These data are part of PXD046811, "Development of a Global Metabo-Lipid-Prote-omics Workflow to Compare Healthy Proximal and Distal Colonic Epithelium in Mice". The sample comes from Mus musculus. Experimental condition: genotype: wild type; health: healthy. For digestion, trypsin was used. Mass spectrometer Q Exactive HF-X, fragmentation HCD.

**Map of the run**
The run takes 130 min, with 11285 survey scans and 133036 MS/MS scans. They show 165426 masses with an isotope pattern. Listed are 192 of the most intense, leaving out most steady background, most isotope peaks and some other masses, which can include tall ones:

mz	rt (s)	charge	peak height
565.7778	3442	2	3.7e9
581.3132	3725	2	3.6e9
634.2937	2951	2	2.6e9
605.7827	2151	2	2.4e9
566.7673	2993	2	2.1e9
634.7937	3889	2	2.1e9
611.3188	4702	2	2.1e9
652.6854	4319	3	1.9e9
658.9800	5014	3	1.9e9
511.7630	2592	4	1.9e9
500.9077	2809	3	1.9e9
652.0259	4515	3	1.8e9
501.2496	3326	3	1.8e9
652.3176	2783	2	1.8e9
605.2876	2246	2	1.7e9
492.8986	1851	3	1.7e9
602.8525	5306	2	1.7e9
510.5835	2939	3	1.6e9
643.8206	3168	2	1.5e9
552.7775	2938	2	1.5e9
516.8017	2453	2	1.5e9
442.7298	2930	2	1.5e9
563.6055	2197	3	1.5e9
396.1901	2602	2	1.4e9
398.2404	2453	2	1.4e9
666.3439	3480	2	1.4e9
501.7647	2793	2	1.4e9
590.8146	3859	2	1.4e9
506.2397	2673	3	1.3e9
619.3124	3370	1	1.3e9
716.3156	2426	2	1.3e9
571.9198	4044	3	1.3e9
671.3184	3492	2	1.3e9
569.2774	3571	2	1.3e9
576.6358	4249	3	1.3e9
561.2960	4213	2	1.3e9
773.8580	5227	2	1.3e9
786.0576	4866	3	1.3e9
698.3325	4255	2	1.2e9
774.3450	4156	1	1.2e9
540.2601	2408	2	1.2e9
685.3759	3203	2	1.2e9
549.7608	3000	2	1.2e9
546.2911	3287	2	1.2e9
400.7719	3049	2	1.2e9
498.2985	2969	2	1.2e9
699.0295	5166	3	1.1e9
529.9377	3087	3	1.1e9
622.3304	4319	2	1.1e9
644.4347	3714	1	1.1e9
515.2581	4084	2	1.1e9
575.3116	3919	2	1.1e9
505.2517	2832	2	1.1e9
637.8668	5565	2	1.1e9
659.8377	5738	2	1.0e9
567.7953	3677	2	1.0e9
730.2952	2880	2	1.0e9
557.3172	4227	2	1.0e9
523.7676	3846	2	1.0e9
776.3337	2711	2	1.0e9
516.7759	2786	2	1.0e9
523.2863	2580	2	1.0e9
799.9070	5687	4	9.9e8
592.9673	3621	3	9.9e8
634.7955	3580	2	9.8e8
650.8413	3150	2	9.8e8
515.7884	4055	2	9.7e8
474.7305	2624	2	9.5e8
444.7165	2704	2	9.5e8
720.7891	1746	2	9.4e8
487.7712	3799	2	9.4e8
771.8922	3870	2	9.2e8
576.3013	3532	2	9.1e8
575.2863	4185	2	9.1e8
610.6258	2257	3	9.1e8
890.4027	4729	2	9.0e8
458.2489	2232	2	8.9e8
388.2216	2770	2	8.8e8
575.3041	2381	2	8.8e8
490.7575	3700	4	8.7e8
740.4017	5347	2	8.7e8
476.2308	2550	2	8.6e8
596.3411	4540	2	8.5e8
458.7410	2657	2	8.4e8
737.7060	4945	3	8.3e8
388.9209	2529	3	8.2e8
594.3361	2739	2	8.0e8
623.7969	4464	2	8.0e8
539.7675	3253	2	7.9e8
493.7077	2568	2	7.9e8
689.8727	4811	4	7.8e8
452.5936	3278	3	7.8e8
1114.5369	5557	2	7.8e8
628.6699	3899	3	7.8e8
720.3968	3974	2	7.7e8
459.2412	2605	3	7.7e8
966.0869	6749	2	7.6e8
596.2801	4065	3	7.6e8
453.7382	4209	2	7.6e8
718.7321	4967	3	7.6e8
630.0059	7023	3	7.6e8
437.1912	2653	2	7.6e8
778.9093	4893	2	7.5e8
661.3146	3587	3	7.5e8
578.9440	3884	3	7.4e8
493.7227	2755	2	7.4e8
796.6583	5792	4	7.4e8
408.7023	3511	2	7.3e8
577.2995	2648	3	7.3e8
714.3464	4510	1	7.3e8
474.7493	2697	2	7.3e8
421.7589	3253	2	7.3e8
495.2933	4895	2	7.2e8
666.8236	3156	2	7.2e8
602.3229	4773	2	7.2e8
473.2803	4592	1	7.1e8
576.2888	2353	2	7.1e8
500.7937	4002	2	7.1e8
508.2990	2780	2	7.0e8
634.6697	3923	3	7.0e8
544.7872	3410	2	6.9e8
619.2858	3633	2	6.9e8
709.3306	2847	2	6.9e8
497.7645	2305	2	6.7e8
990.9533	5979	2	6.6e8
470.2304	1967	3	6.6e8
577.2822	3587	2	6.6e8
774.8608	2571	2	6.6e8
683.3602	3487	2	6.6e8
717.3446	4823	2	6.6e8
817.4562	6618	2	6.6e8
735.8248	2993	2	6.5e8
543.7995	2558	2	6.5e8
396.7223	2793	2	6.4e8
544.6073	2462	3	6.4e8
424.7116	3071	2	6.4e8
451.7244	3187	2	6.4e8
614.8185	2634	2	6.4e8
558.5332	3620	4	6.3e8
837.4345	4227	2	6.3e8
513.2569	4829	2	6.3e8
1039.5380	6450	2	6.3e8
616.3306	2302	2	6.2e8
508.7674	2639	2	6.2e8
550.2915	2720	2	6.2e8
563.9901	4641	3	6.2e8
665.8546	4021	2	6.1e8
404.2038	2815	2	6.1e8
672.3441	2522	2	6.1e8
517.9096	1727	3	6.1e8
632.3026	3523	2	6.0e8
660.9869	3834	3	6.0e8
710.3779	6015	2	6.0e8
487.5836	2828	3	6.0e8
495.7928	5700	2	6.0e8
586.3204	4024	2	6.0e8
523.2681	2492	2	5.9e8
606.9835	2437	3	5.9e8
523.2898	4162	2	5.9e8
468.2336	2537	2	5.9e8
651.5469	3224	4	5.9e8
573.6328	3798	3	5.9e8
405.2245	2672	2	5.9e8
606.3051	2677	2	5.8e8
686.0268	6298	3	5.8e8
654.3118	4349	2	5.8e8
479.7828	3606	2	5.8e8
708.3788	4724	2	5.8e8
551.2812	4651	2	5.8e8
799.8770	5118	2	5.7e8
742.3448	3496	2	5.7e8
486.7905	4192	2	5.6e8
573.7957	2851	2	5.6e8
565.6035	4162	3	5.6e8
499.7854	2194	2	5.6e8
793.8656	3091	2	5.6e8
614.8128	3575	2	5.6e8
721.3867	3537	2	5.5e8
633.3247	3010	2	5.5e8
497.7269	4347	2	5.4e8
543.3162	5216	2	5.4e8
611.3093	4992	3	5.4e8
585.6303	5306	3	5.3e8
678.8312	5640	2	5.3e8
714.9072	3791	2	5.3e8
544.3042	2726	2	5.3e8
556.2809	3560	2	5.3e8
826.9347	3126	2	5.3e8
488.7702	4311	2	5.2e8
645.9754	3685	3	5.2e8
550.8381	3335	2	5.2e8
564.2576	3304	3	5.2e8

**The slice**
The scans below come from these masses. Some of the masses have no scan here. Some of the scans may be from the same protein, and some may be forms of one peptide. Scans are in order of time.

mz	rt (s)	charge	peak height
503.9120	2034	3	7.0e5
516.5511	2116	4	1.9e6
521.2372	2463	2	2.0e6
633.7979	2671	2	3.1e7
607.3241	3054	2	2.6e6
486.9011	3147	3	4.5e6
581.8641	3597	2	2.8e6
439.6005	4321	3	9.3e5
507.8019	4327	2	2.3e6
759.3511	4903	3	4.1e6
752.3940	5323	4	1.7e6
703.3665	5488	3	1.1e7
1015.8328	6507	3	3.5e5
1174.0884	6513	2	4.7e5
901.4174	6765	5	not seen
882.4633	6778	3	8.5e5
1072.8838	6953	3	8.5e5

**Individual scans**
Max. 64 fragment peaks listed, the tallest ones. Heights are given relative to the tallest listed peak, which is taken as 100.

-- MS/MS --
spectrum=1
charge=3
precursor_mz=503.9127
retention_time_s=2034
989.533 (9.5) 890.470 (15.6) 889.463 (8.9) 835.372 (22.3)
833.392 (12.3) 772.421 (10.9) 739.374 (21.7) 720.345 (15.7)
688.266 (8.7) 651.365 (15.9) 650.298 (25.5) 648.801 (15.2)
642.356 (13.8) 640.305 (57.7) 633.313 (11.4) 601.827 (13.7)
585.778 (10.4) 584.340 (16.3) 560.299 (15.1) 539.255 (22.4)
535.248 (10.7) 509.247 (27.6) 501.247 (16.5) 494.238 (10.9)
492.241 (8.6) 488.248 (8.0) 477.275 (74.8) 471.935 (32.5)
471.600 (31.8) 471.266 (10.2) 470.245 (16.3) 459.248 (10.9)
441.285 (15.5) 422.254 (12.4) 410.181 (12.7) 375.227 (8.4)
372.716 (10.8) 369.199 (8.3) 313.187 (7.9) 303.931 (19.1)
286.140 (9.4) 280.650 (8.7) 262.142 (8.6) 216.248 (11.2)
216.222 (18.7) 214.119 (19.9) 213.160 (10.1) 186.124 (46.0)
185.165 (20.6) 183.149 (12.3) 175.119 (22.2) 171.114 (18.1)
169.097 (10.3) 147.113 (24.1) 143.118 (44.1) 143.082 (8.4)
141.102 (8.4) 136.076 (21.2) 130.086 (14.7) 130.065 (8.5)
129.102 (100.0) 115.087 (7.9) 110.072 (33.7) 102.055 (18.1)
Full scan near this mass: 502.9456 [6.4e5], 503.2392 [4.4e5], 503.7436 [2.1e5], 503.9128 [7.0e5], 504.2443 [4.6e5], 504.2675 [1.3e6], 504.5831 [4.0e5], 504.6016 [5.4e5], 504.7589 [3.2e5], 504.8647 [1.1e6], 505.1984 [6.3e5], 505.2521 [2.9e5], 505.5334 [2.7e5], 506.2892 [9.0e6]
Rank 1: SGGHAVPAGSETHFR, 85%
Protein: BolA-like protein 1 (Bola1, Q9D8S9)
Annotated peaks: 175.12 y1, 459.25 y3, 560.30 y4, 280.65 y4^2, 833.39 y7, 501.25 y9^2, 410.18 b5, 509.25 b6, 492.24 y9-H2O^2, 585.78 b13-H2O^2, 102.06 E immonium, 110.07 H immonium

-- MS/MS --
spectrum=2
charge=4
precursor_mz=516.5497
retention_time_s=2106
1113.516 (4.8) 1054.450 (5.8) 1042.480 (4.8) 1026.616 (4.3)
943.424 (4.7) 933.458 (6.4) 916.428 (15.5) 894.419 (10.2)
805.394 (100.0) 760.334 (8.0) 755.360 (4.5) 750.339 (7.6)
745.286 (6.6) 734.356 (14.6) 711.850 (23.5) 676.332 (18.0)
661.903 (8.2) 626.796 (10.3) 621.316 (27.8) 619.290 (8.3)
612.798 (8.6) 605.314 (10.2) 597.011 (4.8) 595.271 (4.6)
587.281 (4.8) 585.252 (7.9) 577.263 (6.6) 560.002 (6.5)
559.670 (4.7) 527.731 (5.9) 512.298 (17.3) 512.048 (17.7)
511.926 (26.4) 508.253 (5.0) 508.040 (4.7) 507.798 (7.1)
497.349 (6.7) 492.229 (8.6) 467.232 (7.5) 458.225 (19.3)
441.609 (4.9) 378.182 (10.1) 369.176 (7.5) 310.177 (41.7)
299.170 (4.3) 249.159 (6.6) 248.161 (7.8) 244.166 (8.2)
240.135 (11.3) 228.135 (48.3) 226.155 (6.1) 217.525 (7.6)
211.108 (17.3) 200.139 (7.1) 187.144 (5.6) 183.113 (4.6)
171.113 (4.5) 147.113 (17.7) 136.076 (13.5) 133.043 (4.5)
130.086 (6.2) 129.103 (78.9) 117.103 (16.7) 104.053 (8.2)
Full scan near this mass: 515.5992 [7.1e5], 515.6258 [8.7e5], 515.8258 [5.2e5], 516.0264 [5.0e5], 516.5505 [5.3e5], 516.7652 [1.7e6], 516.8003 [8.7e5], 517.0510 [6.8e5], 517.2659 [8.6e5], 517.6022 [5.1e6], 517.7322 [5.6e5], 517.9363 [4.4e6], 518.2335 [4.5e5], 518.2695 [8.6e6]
Rank 1: EKEPEKPAKPLTTEKLPK, 90%
Protein: Stromal membrane-associated protein 1 (Smap1, Q91VZ6)
Annotated peaks: 147.11 y1, 244.17 y2, 1026.62 y9, 661.90 y12^2, 441.61 y12^3, 559.67 y15^3, 129.10 y1-H2O, 130.09 y1-NH3, 226.16 y2-H2O, 240.14 b2-H2O, 369.18 b3-H2O, 595.27 b5-H2O, 512.05 p-H2O^4, 512.30 p-NH3^4, 560.00 y15^3 M+1

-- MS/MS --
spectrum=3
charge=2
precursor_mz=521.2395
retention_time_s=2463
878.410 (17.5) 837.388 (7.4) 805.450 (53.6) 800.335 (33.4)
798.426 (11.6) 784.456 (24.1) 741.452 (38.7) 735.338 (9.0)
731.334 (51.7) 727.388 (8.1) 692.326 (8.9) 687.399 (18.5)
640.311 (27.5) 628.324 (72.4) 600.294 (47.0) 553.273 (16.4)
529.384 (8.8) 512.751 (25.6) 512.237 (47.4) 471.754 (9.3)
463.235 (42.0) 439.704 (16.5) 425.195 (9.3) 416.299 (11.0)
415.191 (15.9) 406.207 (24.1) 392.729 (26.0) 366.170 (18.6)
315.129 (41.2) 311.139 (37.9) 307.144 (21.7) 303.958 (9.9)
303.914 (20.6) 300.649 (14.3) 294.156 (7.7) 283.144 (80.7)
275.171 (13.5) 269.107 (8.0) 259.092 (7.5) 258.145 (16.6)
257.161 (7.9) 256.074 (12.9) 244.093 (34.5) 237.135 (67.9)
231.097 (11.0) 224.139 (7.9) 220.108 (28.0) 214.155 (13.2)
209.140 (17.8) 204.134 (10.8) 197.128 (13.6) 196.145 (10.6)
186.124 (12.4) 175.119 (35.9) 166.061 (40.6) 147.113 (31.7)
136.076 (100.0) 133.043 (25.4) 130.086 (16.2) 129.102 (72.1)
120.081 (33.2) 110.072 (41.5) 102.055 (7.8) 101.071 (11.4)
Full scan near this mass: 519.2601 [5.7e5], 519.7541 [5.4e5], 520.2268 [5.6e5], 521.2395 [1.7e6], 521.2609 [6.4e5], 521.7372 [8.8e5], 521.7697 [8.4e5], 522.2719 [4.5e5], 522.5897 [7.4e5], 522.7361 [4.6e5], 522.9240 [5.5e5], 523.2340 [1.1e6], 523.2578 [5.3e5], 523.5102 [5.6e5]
Rank 1: YFMHGVC(cam)K, 90%
Protein: E3 ubiquitin-protein ligase makorin-1 (Mkrn1, Q9QXP6)
Annotated peaks: 147.11 y1, 307.14 y2, 406.21 y3, 463.24 y4, 600.29 y5, 300.65 y5^2, 731.33 y6, 366.17 y6^2, 878.41 y7, 439.70 y7^2, 311.14 b2, 129.10 y1-H2O, 130.09 y1-NH3, 283.14 a2, 512.24 p-H2O^2, 294.16 internal HGV, 425.20 internal MHGV, 110.07 H immonium, 120.08 F immonium, 133.04 C(cam) immonium, 136.08 Y immonium

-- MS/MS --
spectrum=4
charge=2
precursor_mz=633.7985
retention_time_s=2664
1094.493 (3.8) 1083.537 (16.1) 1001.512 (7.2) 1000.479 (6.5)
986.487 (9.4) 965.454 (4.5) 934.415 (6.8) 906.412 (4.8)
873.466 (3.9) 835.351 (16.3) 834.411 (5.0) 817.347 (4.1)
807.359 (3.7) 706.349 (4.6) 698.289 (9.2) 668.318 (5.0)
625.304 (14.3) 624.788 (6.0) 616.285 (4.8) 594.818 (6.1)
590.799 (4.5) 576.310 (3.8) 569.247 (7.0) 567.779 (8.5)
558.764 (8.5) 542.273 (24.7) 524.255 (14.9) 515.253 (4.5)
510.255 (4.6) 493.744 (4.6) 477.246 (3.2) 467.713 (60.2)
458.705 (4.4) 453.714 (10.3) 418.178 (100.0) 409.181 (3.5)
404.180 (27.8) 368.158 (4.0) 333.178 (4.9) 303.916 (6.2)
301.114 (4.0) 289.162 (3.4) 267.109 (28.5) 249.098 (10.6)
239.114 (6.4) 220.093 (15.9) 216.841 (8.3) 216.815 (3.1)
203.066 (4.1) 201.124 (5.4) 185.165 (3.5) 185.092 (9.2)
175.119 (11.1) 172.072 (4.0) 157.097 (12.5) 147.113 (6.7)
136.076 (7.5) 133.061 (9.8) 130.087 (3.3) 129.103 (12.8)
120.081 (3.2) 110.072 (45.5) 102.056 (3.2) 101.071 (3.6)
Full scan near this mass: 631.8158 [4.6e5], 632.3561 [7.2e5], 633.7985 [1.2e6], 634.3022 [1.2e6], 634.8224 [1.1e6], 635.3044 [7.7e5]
Rank 1: HETWSGHVISN, 99%
Protein: Calcium-regulated heat stable protein 1 (Carhsp1, Q9CR86)
Annotated peaks: 133.06 y1, 220.09 y2, 333.18 y3, 1000.48 y9, 267.11 b2, 368.16 b3, 698.29 b6, 835.35 b7, 418.18 b7^2, 934.42 b8, 467.71 b8^2, 524.26 b9^2, 203.07 y2-NH3, 249.10 b2-H2O, 817.35 b7-H2O, 458.71 b8-H2O^2, 515.25 b9-H2O^2, 558.76 b10-H2O^2, 239.11 a2, 807.36 a7, 624.79 p-H2O^2, 201.12 internal IS, 102.06 E immonium, 110.07 H immonium

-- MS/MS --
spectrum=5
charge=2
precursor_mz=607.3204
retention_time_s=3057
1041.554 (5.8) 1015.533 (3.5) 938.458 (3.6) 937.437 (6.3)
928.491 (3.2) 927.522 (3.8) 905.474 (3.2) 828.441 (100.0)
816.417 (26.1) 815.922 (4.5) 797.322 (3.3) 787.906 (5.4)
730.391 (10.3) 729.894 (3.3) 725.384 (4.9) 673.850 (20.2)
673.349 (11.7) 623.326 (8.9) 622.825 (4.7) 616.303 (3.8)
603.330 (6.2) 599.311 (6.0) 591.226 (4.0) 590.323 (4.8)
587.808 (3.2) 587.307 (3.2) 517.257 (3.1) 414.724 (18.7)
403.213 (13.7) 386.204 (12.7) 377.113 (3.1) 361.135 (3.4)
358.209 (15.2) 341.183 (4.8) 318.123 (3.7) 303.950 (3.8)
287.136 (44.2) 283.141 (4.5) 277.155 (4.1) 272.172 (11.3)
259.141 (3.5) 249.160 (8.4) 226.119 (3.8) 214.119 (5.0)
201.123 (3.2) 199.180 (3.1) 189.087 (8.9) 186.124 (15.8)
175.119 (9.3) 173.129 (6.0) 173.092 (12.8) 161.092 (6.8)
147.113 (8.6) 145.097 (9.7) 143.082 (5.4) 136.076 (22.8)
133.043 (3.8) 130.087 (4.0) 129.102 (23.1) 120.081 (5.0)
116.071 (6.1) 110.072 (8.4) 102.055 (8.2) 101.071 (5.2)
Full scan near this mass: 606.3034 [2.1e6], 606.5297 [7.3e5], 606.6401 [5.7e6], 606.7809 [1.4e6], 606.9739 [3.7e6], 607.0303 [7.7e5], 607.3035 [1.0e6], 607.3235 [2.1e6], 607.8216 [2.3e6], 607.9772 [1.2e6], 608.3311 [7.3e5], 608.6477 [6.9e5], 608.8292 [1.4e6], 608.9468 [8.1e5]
Rank 1: TANVPQTVPMR, 99%
Protein: Transcriptional coactivator YAP1 (Yap1, P46938)
Annotated peaks: 175.12 y1, 403.21 y3, 603.33 y5, 828.44 y7, 414.72 y7^2, 1041.55 y9, 173.09 b2, 287.14 b3, 386.20 b4, 145.10 a2, 259.14 a3, 358.21 a4, 101.07 Q immonium

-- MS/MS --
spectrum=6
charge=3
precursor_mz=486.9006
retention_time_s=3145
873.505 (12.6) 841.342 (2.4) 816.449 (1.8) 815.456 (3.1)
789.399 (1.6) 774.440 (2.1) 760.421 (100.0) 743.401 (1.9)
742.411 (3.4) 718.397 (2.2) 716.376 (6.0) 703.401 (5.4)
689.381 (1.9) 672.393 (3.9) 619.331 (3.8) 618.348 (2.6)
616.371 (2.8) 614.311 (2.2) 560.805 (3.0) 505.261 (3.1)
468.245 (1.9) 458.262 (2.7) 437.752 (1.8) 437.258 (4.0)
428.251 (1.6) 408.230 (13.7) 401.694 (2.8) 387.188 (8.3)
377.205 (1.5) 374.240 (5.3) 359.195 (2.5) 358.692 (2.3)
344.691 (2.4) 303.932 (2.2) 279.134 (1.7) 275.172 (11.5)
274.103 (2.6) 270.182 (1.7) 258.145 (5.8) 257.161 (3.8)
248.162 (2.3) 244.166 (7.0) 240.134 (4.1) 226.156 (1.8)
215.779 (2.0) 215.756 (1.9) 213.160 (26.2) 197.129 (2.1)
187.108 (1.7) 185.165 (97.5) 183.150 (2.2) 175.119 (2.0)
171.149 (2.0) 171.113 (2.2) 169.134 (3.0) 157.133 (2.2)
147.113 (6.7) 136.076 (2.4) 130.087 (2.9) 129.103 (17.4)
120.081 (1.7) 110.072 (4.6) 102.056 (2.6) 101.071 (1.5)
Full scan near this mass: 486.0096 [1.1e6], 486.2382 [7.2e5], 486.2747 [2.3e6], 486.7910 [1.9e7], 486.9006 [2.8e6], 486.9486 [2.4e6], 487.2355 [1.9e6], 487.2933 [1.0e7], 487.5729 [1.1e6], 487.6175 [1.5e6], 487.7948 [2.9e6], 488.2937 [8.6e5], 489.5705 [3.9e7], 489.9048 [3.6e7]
Rank 1: TSHWEEAIQETK, 90%
Protein: N-acylneuraminate-9-phosphatase (Nanp, Q9CPT3)
Annotated peaks: 147.11 y1, 248.16 y2, 377.21 y3, 505.26 y4, 618.35 y5, 689.38 y6, 841.34 b7, 129.10 y1-H2O, 130.09 y1-NH3, 359.20 y3-H2O, 101.07 Q immonium, 102.06 E immonium, 110.07 H immonium

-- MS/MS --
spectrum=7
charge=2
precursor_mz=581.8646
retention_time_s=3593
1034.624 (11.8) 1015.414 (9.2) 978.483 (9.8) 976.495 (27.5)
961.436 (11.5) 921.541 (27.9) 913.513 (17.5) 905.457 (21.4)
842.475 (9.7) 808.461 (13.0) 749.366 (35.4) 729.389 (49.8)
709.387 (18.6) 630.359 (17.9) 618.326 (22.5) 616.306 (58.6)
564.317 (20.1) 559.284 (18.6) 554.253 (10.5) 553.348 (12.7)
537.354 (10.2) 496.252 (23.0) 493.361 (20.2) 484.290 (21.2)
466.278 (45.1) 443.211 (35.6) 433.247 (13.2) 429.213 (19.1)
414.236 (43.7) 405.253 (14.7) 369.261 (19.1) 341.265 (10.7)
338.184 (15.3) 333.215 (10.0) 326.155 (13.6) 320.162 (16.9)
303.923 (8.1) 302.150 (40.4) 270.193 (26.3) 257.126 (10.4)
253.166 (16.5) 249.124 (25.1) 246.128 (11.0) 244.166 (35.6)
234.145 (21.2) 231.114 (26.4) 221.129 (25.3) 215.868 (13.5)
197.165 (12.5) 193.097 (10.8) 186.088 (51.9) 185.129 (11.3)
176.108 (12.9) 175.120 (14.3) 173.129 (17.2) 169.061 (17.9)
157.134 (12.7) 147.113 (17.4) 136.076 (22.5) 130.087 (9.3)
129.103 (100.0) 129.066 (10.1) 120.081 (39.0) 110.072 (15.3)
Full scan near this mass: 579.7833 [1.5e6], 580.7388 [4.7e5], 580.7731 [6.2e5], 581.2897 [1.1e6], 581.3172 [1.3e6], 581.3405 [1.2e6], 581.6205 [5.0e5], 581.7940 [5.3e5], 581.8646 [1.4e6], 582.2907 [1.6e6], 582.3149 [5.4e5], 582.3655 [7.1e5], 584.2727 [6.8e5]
Rank 1: KLLVFTASGVK, 85%
Annotated peaks: 147.11 y1, 709.39 y7, 808.46 y8, 921.54 y9, 1034.62 y10, 129.10 y1-H2O, 130.09 y1-NH3, 120.08 F immonium
Looks chimeric with: FTAIIGPNGSGK, charge 2, m/z 581.32; its peaks: 249.12 b2, 320.16 b3, 433.25 b4, 559.28 y6, 616.31 y7, 729.39 y8, 842.48 y9, 913.51 y10

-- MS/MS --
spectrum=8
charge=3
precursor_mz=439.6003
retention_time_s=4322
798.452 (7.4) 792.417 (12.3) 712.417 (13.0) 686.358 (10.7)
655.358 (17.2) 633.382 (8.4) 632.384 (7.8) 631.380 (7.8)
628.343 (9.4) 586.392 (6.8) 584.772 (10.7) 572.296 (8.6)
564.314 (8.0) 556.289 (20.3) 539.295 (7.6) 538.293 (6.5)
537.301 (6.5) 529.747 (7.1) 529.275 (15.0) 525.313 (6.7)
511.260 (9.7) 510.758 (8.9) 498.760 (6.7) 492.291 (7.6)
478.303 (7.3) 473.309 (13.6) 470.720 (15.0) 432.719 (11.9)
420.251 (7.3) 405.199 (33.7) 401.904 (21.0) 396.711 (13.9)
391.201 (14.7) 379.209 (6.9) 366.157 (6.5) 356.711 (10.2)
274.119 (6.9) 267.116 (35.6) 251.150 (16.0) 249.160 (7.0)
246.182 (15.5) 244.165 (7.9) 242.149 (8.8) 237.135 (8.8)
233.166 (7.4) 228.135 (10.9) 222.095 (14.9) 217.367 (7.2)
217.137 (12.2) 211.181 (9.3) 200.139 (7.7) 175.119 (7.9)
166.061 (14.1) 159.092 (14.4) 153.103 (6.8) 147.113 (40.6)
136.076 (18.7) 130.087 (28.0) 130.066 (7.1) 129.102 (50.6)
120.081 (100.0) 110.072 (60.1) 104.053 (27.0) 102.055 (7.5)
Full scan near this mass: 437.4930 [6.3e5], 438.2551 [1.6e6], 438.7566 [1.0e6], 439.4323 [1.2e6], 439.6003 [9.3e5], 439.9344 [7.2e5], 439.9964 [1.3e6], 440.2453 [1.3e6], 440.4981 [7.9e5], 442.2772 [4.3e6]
Rank 1: IHQLLPHIAFK, 99%
Protein: Eukaryotic translation initiation factor 4E type 3 (Eif4e3, Q9DBB5)
Annotated peaks: 147.11 y1, 478.30 y4, 712.42 y6, 356.71 y6^2, 401.90 y10^3, 251.15 b2, 379.21 b3, 492.29 b4, 420.25 b7^2, 129.10 y1-H2O, 130.09 y1-NH3, 525.31 y9-NH3^2, 110.07 H immonium, 120.08 F immonium

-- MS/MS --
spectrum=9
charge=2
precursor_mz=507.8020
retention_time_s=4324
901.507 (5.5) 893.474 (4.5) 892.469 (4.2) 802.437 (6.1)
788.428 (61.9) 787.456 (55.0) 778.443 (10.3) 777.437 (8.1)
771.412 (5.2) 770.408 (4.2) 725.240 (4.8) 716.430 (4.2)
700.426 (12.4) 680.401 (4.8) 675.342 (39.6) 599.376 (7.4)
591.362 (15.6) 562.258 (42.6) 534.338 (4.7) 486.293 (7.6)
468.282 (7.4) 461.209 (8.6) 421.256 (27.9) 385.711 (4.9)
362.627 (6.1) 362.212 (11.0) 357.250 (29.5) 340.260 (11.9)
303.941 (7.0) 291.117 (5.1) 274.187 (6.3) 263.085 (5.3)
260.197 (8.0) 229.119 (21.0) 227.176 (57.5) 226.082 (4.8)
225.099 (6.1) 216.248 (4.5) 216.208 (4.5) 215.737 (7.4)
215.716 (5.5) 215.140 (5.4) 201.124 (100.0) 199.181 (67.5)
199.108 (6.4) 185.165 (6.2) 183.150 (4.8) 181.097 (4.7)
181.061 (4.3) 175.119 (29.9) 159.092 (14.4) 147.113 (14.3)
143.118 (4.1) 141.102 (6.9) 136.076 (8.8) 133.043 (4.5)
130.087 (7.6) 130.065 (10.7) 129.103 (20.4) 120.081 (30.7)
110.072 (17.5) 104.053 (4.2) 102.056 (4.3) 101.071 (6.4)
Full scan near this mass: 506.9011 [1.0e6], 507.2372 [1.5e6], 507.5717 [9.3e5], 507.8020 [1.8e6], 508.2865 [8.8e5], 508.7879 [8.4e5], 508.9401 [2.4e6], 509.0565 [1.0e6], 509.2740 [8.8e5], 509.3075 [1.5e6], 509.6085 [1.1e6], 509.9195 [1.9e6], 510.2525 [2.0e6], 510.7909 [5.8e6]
Rank 1: LLLLTNGDR, 99%
Protein: N-acylneuraminate-9-phosphatase (Nanp, Q9CPT3)
Annotated peaks: 175.12 y1, 461.21 y4, 562.26 y5, 675.34 y6, 788.43 y7, 901.51 y8, 227.18 b2, 340.26 b3, 770.41 y7-H2O, 385.71 y7-H2O^2, 199.18 a2
Looks chimeric with: DLSTIEPLK, charge 2, m/z 508.29; its peaks: 147.11 y1, 229.12 b2, 260.20 y2, 357.25 y3, 486.29 y4, 599.38 y5, 700.43 y6, 787.46 y7

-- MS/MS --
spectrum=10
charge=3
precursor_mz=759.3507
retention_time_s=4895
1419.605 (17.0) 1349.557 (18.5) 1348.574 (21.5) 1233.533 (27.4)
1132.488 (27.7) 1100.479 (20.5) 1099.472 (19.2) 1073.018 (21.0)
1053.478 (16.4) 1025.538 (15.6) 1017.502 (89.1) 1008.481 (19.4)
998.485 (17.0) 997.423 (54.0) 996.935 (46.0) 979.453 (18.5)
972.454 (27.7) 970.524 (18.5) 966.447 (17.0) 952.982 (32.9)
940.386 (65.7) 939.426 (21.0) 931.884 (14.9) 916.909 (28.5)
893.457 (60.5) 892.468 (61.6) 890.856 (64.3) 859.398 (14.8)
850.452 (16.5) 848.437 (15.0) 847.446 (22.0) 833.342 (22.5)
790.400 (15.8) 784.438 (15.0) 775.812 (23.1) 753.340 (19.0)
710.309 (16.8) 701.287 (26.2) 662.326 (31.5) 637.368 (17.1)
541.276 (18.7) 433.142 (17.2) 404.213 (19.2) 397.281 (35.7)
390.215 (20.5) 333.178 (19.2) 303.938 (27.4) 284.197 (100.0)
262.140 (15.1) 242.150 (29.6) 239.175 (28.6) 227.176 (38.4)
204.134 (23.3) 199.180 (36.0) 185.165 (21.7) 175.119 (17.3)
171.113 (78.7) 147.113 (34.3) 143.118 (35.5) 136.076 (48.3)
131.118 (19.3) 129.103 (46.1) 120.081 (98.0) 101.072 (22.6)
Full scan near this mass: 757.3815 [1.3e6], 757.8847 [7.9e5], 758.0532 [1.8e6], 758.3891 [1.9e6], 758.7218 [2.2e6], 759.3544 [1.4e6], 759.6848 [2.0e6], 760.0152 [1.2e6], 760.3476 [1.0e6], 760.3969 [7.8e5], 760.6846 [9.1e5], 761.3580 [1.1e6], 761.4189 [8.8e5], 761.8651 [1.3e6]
Rank 1: VAILVDDMADTC(cam)GTIC(cam)HAADK, 99%
Protein: Ribose-phosphate pyrophosphokinase 1 (Prps1, Q9D7G0) (or a close relative)
Annotated peaks: 147.11 y1, 262.14 y2, 333.18 y3, 404.21 y4, 541.28 y5, 972.45 y9, 1132.49 y10, 1233.53 y11, 1348.57 y12, 1419.61 y13, 710.31 y13^2, 775.81 y14^2, 833.34 y15^2, 890.86 y16^2, 940.39 y17^2, 996.94 y18^2, 1053.48 y19^2, 171.11 b2, 284.20 b3, 397.28 b4, 129.10 y1-H2O, 701.29 y13-H2O^2, 931.88 y17-NH3^2, 143.12 a2, 753.34 p-H2O^3, 199.18 internal IL-CO, 227.18 internal IL, 433.14 internal DDMA

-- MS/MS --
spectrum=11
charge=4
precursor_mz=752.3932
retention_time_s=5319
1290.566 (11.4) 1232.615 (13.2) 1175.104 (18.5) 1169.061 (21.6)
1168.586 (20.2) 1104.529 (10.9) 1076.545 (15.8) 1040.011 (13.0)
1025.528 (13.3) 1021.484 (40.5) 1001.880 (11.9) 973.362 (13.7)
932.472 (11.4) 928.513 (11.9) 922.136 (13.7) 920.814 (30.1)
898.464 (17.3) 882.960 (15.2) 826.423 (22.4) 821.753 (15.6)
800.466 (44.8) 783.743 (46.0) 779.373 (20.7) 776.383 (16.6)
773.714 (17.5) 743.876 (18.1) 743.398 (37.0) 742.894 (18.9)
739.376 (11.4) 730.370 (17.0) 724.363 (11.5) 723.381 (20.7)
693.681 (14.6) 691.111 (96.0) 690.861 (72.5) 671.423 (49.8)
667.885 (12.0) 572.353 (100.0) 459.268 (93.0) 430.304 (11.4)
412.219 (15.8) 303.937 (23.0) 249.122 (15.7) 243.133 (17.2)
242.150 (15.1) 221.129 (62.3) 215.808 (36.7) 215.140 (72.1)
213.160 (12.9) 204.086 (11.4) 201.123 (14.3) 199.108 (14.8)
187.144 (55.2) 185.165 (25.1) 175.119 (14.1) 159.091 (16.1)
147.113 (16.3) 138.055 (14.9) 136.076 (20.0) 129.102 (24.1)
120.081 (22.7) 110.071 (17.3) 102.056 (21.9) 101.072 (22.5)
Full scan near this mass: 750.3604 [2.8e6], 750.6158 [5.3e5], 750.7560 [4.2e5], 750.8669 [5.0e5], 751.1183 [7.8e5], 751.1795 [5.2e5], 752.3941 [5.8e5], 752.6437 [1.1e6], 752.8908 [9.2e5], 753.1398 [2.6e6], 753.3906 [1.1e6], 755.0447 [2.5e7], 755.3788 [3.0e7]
Rank 1: EIAEAIKNHEELKVDEETQEVLGNLR, 90%
Protein: 45 kDa calcium-binding protein (Sdf4, Q61112)
Annotated peaks: 175.12 y1, 459.27 y4, 572.35 y5, 671.42 y6, 800.47 y7, 928.51 y8, 898.46 y23^3, 922.14 y24^3, 243.13 b2, 1040.01 b18^2, 693.68 b18^3, 1168.59 b20^2, 779.37 b20^3, 102.06 a1, 215.14 a2, 101.07 Q immonium, 110.07 H immonium

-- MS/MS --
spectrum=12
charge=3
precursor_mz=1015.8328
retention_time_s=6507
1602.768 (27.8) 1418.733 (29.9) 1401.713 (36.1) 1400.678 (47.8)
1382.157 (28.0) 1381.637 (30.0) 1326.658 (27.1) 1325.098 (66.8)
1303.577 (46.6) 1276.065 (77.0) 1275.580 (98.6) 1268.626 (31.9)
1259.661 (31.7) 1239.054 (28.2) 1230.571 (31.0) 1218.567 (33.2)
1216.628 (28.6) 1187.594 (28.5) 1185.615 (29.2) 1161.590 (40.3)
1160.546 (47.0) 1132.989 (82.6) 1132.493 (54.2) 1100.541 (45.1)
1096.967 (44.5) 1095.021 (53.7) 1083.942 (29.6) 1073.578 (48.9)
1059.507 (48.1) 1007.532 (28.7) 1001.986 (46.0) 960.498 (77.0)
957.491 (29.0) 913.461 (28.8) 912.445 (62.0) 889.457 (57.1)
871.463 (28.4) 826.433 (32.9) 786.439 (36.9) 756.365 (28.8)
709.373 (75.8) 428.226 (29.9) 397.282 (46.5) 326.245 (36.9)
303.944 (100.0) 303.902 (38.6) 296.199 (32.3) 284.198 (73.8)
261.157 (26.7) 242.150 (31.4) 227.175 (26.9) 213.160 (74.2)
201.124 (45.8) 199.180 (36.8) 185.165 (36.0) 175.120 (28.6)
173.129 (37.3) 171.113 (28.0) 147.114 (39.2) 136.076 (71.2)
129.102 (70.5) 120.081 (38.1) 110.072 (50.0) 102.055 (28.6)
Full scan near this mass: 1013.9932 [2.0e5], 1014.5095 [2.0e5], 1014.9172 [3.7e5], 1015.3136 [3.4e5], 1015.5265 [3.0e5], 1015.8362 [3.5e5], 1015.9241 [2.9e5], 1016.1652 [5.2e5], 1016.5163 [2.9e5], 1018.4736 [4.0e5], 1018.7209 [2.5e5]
Relative to scan 10, the neutral mass is about 769.45 Da heavier. Recurring here: that scan's b2, b3 and b4. Shifted by that mass, divided by the ion's charge: that scan's y13^2 to 1095.02 (y21^2 here), y14^2 to 1160.55 (y22^2 here), y16^2 to 1275.58 (y24^2 here), y17^2 to 1325.10 (y25^2 here), y18^2 to 1381.64 (y26^2 here).
Rank 1: VAILVDDMADTC(cam)GTIC(cam)HAADKLLSAGATR, 90%
Protein: Ribose-phosphate pyrophosphokinase 1 (Prps1, Q9D7G0)
Annotated peaks: 175.12 y1, 871.46 y17^2, 1001.99 y19^2, 1059.51 y20^2, 1095.02 y21^2, 1160.55 y22^2, 1275.58 y24^2, 1325.10 y25^2, 1381.64 y26^2, 171.11 b2, 284.20 b3, 397.28 b4, 326.25 internal ILV, 110.07 H immonium

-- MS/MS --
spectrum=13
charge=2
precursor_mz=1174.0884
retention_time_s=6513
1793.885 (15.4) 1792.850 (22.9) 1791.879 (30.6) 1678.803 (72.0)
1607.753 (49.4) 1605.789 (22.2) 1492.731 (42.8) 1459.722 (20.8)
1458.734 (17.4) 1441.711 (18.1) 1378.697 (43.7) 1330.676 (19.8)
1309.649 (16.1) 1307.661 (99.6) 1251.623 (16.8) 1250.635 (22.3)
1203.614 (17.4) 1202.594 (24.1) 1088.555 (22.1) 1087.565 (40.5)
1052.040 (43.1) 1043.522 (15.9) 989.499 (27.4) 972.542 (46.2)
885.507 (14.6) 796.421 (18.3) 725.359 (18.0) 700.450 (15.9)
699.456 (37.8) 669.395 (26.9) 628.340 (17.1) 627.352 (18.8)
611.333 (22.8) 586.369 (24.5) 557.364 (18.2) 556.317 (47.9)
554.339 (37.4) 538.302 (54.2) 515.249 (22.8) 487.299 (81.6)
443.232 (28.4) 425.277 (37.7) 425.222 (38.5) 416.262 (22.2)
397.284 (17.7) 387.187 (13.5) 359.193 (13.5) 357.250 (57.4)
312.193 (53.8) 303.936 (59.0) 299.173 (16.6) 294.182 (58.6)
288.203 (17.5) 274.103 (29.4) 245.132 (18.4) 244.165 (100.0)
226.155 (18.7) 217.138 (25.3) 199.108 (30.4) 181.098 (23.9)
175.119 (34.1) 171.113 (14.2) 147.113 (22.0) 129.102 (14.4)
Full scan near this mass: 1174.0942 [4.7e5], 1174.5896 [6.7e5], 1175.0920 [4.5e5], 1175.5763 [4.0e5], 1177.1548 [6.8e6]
Rank 1: SEGLQLNFQQNVDDAMTVLPK, 99%
Protein: Ubiquitin carboxyl-terminal hydrolase MINDY-1 (Mindy1, Q76LS9)
Annotated peaks: 147.11 y1, 244.17 y2, 357.25 y3, 557.36 y5, 989.50 y9, 1088.56 y10, 1202.59 y11, 1330.68 y12, 1458.73 y13, 1605.79 y14, 274.10 b3, 387.19 b4, 515.25 b5, 628.34 b6, 129.10 y1-H2O, 226.16 y2-H2O, 1441.71 y13-NH3, 725.36 b7-NH3, 359.19 a4, 299.17 internal GLQ

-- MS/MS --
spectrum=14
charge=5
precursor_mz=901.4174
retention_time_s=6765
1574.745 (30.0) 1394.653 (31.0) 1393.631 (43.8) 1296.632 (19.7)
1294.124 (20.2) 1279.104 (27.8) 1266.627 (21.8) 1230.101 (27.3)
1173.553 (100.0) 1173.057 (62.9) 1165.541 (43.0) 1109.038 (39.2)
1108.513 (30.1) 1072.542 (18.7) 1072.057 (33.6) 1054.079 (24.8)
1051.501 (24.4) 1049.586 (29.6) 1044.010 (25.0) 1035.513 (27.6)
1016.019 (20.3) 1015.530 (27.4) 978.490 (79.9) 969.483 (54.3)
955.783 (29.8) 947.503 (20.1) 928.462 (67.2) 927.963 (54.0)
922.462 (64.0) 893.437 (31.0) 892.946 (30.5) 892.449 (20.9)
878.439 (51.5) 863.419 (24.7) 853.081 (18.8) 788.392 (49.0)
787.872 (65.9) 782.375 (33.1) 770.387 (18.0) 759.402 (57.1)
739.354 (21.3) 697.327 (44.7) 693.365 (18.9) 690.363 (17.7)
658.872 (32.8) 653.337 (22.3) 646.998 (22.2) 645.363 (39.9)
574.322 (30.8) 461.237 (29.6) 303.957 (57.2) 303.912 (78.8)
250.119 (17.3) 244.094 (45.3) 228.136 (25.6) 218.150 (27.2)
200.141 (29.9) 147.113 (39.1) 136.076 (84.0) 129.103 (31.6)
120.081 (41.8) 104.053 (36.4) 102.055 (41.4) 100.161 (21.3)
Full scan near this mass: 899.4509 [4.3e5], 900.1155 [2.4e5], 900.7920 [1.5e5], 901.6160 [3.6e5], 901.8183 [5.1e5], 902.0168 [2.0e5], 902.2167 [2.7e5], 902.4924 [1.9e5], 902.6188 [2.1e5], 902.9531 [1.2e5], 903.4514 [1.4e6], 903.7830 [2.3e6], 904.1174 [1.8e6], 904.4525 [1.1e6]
Rank 1: KKEFEELIDSNHDGIVTMEELENYMDPMNEYNALNEAK, 90%
Protein: 45 kDa calcium-binding protein (Sdf4, Q61112)
Annotated peaks: 147.11 y1, 218.15 y2, 461.24 y4, 574.32 y5, 645.36 y6, 759.40 y7, 922.46 y8, 1051.50 y9, 1165.54 y10, 1393.63 y12, 697.33 y12^2, 129.10 b2^2, 878.44 b15^2, 927.96 b16^2, 978.49 b17^2, 1044.01 b18^2, 1108.51 b19^2, 739.35 b19^3, 1173.06 b20^2, 782.38 b20^3, 1294.12 b22^2, 200.14 y2-H2O, 969.48 b17-H2O^2, 1035.51 b18-NH3^2, 228.14 internal LN, 244.09 internal EN, 102.06 E immonium, 104.05 M immonium, 120.08 F immonium, 136.08 Y immonium, 928.46 b16^2 M+1, 1173.55 b20^2 M+1

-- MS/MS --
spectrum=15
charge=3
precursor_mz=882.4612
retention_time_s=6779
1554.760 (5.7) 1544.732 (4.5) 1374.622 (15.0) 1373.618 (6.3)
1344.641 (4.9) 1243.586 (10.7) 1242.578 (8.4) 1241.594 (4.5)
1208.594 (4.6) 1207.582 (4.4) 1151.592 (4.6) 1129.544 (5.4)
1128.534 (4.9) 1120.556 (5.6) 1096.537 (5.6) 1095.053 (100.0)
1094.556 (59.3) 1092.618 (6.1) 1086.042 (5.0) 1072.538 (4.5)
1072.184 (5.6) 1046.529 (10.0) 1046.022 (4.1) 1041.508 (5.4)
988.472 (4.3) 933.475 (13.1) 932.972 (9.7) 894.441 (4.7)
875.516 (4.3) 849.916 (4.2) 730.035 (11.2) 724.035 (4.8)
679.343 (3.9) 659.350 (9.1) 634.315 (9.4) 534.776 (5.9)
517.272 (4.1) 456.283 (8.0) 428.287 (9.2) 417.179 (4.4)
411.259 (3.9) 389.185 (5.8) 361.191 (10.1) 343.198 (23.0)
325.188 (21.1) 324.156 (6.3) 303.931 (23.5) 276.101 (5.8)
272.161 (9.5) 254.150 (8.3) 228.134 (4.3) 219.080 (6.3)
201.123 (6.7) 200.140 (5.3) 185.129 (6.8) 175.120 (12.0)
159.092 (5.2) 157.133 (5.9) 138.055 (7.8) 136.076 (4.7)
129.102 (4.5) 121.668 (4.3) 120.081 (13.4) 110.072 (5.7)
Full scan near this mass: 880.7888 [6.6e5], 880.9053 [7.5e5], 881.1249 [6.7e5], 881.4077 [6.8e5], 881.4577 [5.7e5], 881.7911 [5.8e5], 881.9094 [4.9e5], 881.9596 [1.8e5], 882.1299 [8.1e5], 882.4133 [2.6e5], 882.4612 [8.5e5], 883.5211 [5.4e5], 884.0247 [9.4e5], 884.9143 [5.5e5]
Rank 1: ALSALPPEPGGVPLHSPWTFWLDR as its M+2 isotope, 90%
Protein: Eukaryotic translation initiation factor 4E type 3 (Eif4e3, Q9DBB5)
Annotated peaks: 175.12 y1, 1120.56 y8, 1207.58 y9, 1344.64 y10, 1554.76 y12, 932.97 y16^2, 1046.02 y18^2, 1094.56 y19^2, 185.13 b2, 272.16 b3, 343.20 b4, 456.28 b5, 1086.04 y19-NH3^2, 254.15 b3-H2O, 325.19 b4-H2O, 157.13 a2, 428.29 a5, 324.16 internal PPE, 110.07 H immonium, 120.08 F immonium, 159.09 W immonium, 933.48 y16^2 M+1, 1046.53 y18^2 M+1, 1095.05 y19^2 M+1, 1208.59 y9 M+1

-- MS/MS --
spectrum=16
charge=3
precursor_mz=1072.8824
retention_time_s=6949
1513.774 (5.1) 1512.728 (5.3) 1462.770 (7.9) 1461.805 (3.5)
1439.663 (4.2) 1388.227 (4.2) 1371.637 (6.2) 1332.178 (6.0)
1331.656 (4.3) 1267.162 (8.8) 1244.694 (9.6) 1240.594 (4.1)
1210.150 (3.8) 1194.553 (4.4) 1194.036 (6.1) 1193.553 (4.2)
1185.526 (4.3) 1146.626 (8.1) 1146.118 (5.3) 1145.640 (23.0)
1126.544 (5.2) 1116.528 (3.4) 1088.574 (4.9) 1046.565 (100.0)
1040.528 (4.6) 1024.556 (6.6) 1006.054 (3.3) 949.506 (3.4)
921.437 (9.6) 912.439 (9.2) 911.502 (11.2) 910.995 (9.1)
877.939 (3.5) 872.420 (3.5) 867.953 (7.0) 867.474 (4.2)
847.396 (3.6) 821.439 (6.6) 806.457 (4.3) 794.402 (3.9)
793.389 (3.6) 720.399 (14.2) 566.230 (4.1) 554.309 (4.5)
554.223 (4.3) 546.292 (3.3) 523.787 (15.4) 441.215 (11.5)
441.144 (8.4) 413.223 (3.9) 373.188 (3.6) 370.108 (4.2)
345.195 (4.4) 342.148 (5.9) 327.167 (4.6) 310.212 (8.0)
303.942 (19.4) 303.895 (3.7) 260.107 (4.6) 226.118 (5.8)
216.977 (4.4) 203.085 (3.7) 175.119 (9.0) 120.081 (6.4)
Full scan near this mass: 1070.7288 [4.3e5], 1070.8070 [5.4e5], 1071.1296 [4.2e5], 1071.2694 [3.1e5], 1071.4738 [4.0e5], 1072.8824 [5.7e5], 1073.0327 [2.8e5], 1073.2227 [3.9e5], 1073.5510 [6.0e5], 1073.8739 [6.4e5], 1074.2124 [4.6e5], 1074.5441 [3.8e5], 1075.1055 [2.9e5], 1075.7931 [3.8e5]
Rank 1: LTIMQFMNHPWINQSMVVPQTPLYTAR, 90%
Protein: MAP kinase-activated protein kinase 3 (Mapkapk3, Q3UMW7)
Annotated peaks: 175.12 y1, 720.40 y6, 821.44 y7, 949.51 y8, 1046.57 y9, 523.79 y9^2, 1145.64 y10, 1244.69 y11, 1462.77 y13, 1116.53 b9, 1512.73 b12, 877.94 b14^2, 921.44 b15^2, 310.21 b3-H2O, 912.44 b15-H2O^2, 1240.59 b21-NH3^2, 226.12 internal PQ, 260.11 internal MQ, 327.17 internal PQT, 373.19 internal IMQ, 546.29 internal PLYTA, 120.08 F immonium

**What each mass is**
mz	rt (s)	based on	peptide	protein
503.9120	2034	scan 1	SGGHAVPAGSETHFR	Bola1
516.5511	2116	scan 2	EKEPEKPAKPLTTEKLPK	Smap1
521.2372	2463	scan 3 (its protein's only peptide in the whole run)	YFMHGVC(cam)K	Mkrn1 (rests on one peptide)
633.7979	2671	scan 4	HETWSGHVISN	Carhsp1
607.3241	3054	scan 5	TANVPQTVPMR	Yap1
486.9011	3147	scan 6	TSHWEEAIQETK	Nanp
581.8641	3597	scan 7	KLLVFTASGVK	-
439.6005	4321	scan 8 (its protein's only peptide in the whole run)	IHQLLPHIAFK	Eif4e3 (rests on one peptide)
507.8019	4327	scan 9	LLLLTNGDR	Nanp
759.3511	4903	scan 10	VAILVDDMADTC(cam)GTIC(cam)HAADK	Prps1 (or a close relative)
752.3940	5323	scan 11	EIAEAIKNHEELKVDEETQEVLGNLR	Sdf4
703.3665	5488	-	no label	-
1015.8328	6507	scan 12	VAILVDDMADTC(cam)GTIC(cam)HAADKLLSAGATR	Prps1
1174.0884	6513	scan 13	SEGLQLNFQQNVDDAMTVLPK	Mindy1
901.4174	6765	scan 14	KKEFEELIDSNHDGIVTMEELENYMDPMNEYNALNEAK	Sdf4
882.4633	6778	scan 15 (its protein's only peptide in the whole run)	ALSALPPEPGGVPLHSPWTFWLDR as its M+2 isotope	Eif4e3 (rests on one peptide)
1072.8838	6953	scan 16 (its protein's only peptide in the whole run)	LTIMQFMNHPWINQSMVVPQTPLYTAR	Mapkapk3 (rests on one peptide)

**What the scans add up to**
- Scans 6 and 9: 2 peptides of N-acylneuraminate-9-phosphatase (Nanp, Q9CPT3). These scans cover residues 73-84 and 127-135 of its 248 residues.
- Scans 8 and 15: 2 peptides of Eukaryotic translation initiation factor 4E type 3 (Eif4e3, Q9DBB5). These scans cover residues 19-42 and 177-187 of its 207 residues.
- Scans 10 and 12: 2 peptides of Ribose-phosphate pyrophosphokinase 1 (Prps1, Q9D7G0). These scans cover residues 215-243 of its 318 residues. 1 of the peptides could also come from a close relative.
- Scans 11 and 14: 2 peptides of 45 kDa calcium-binding protein (Sdf4, Q61112). These scans cover residues 175-200 and 282-319 of its 361 residues.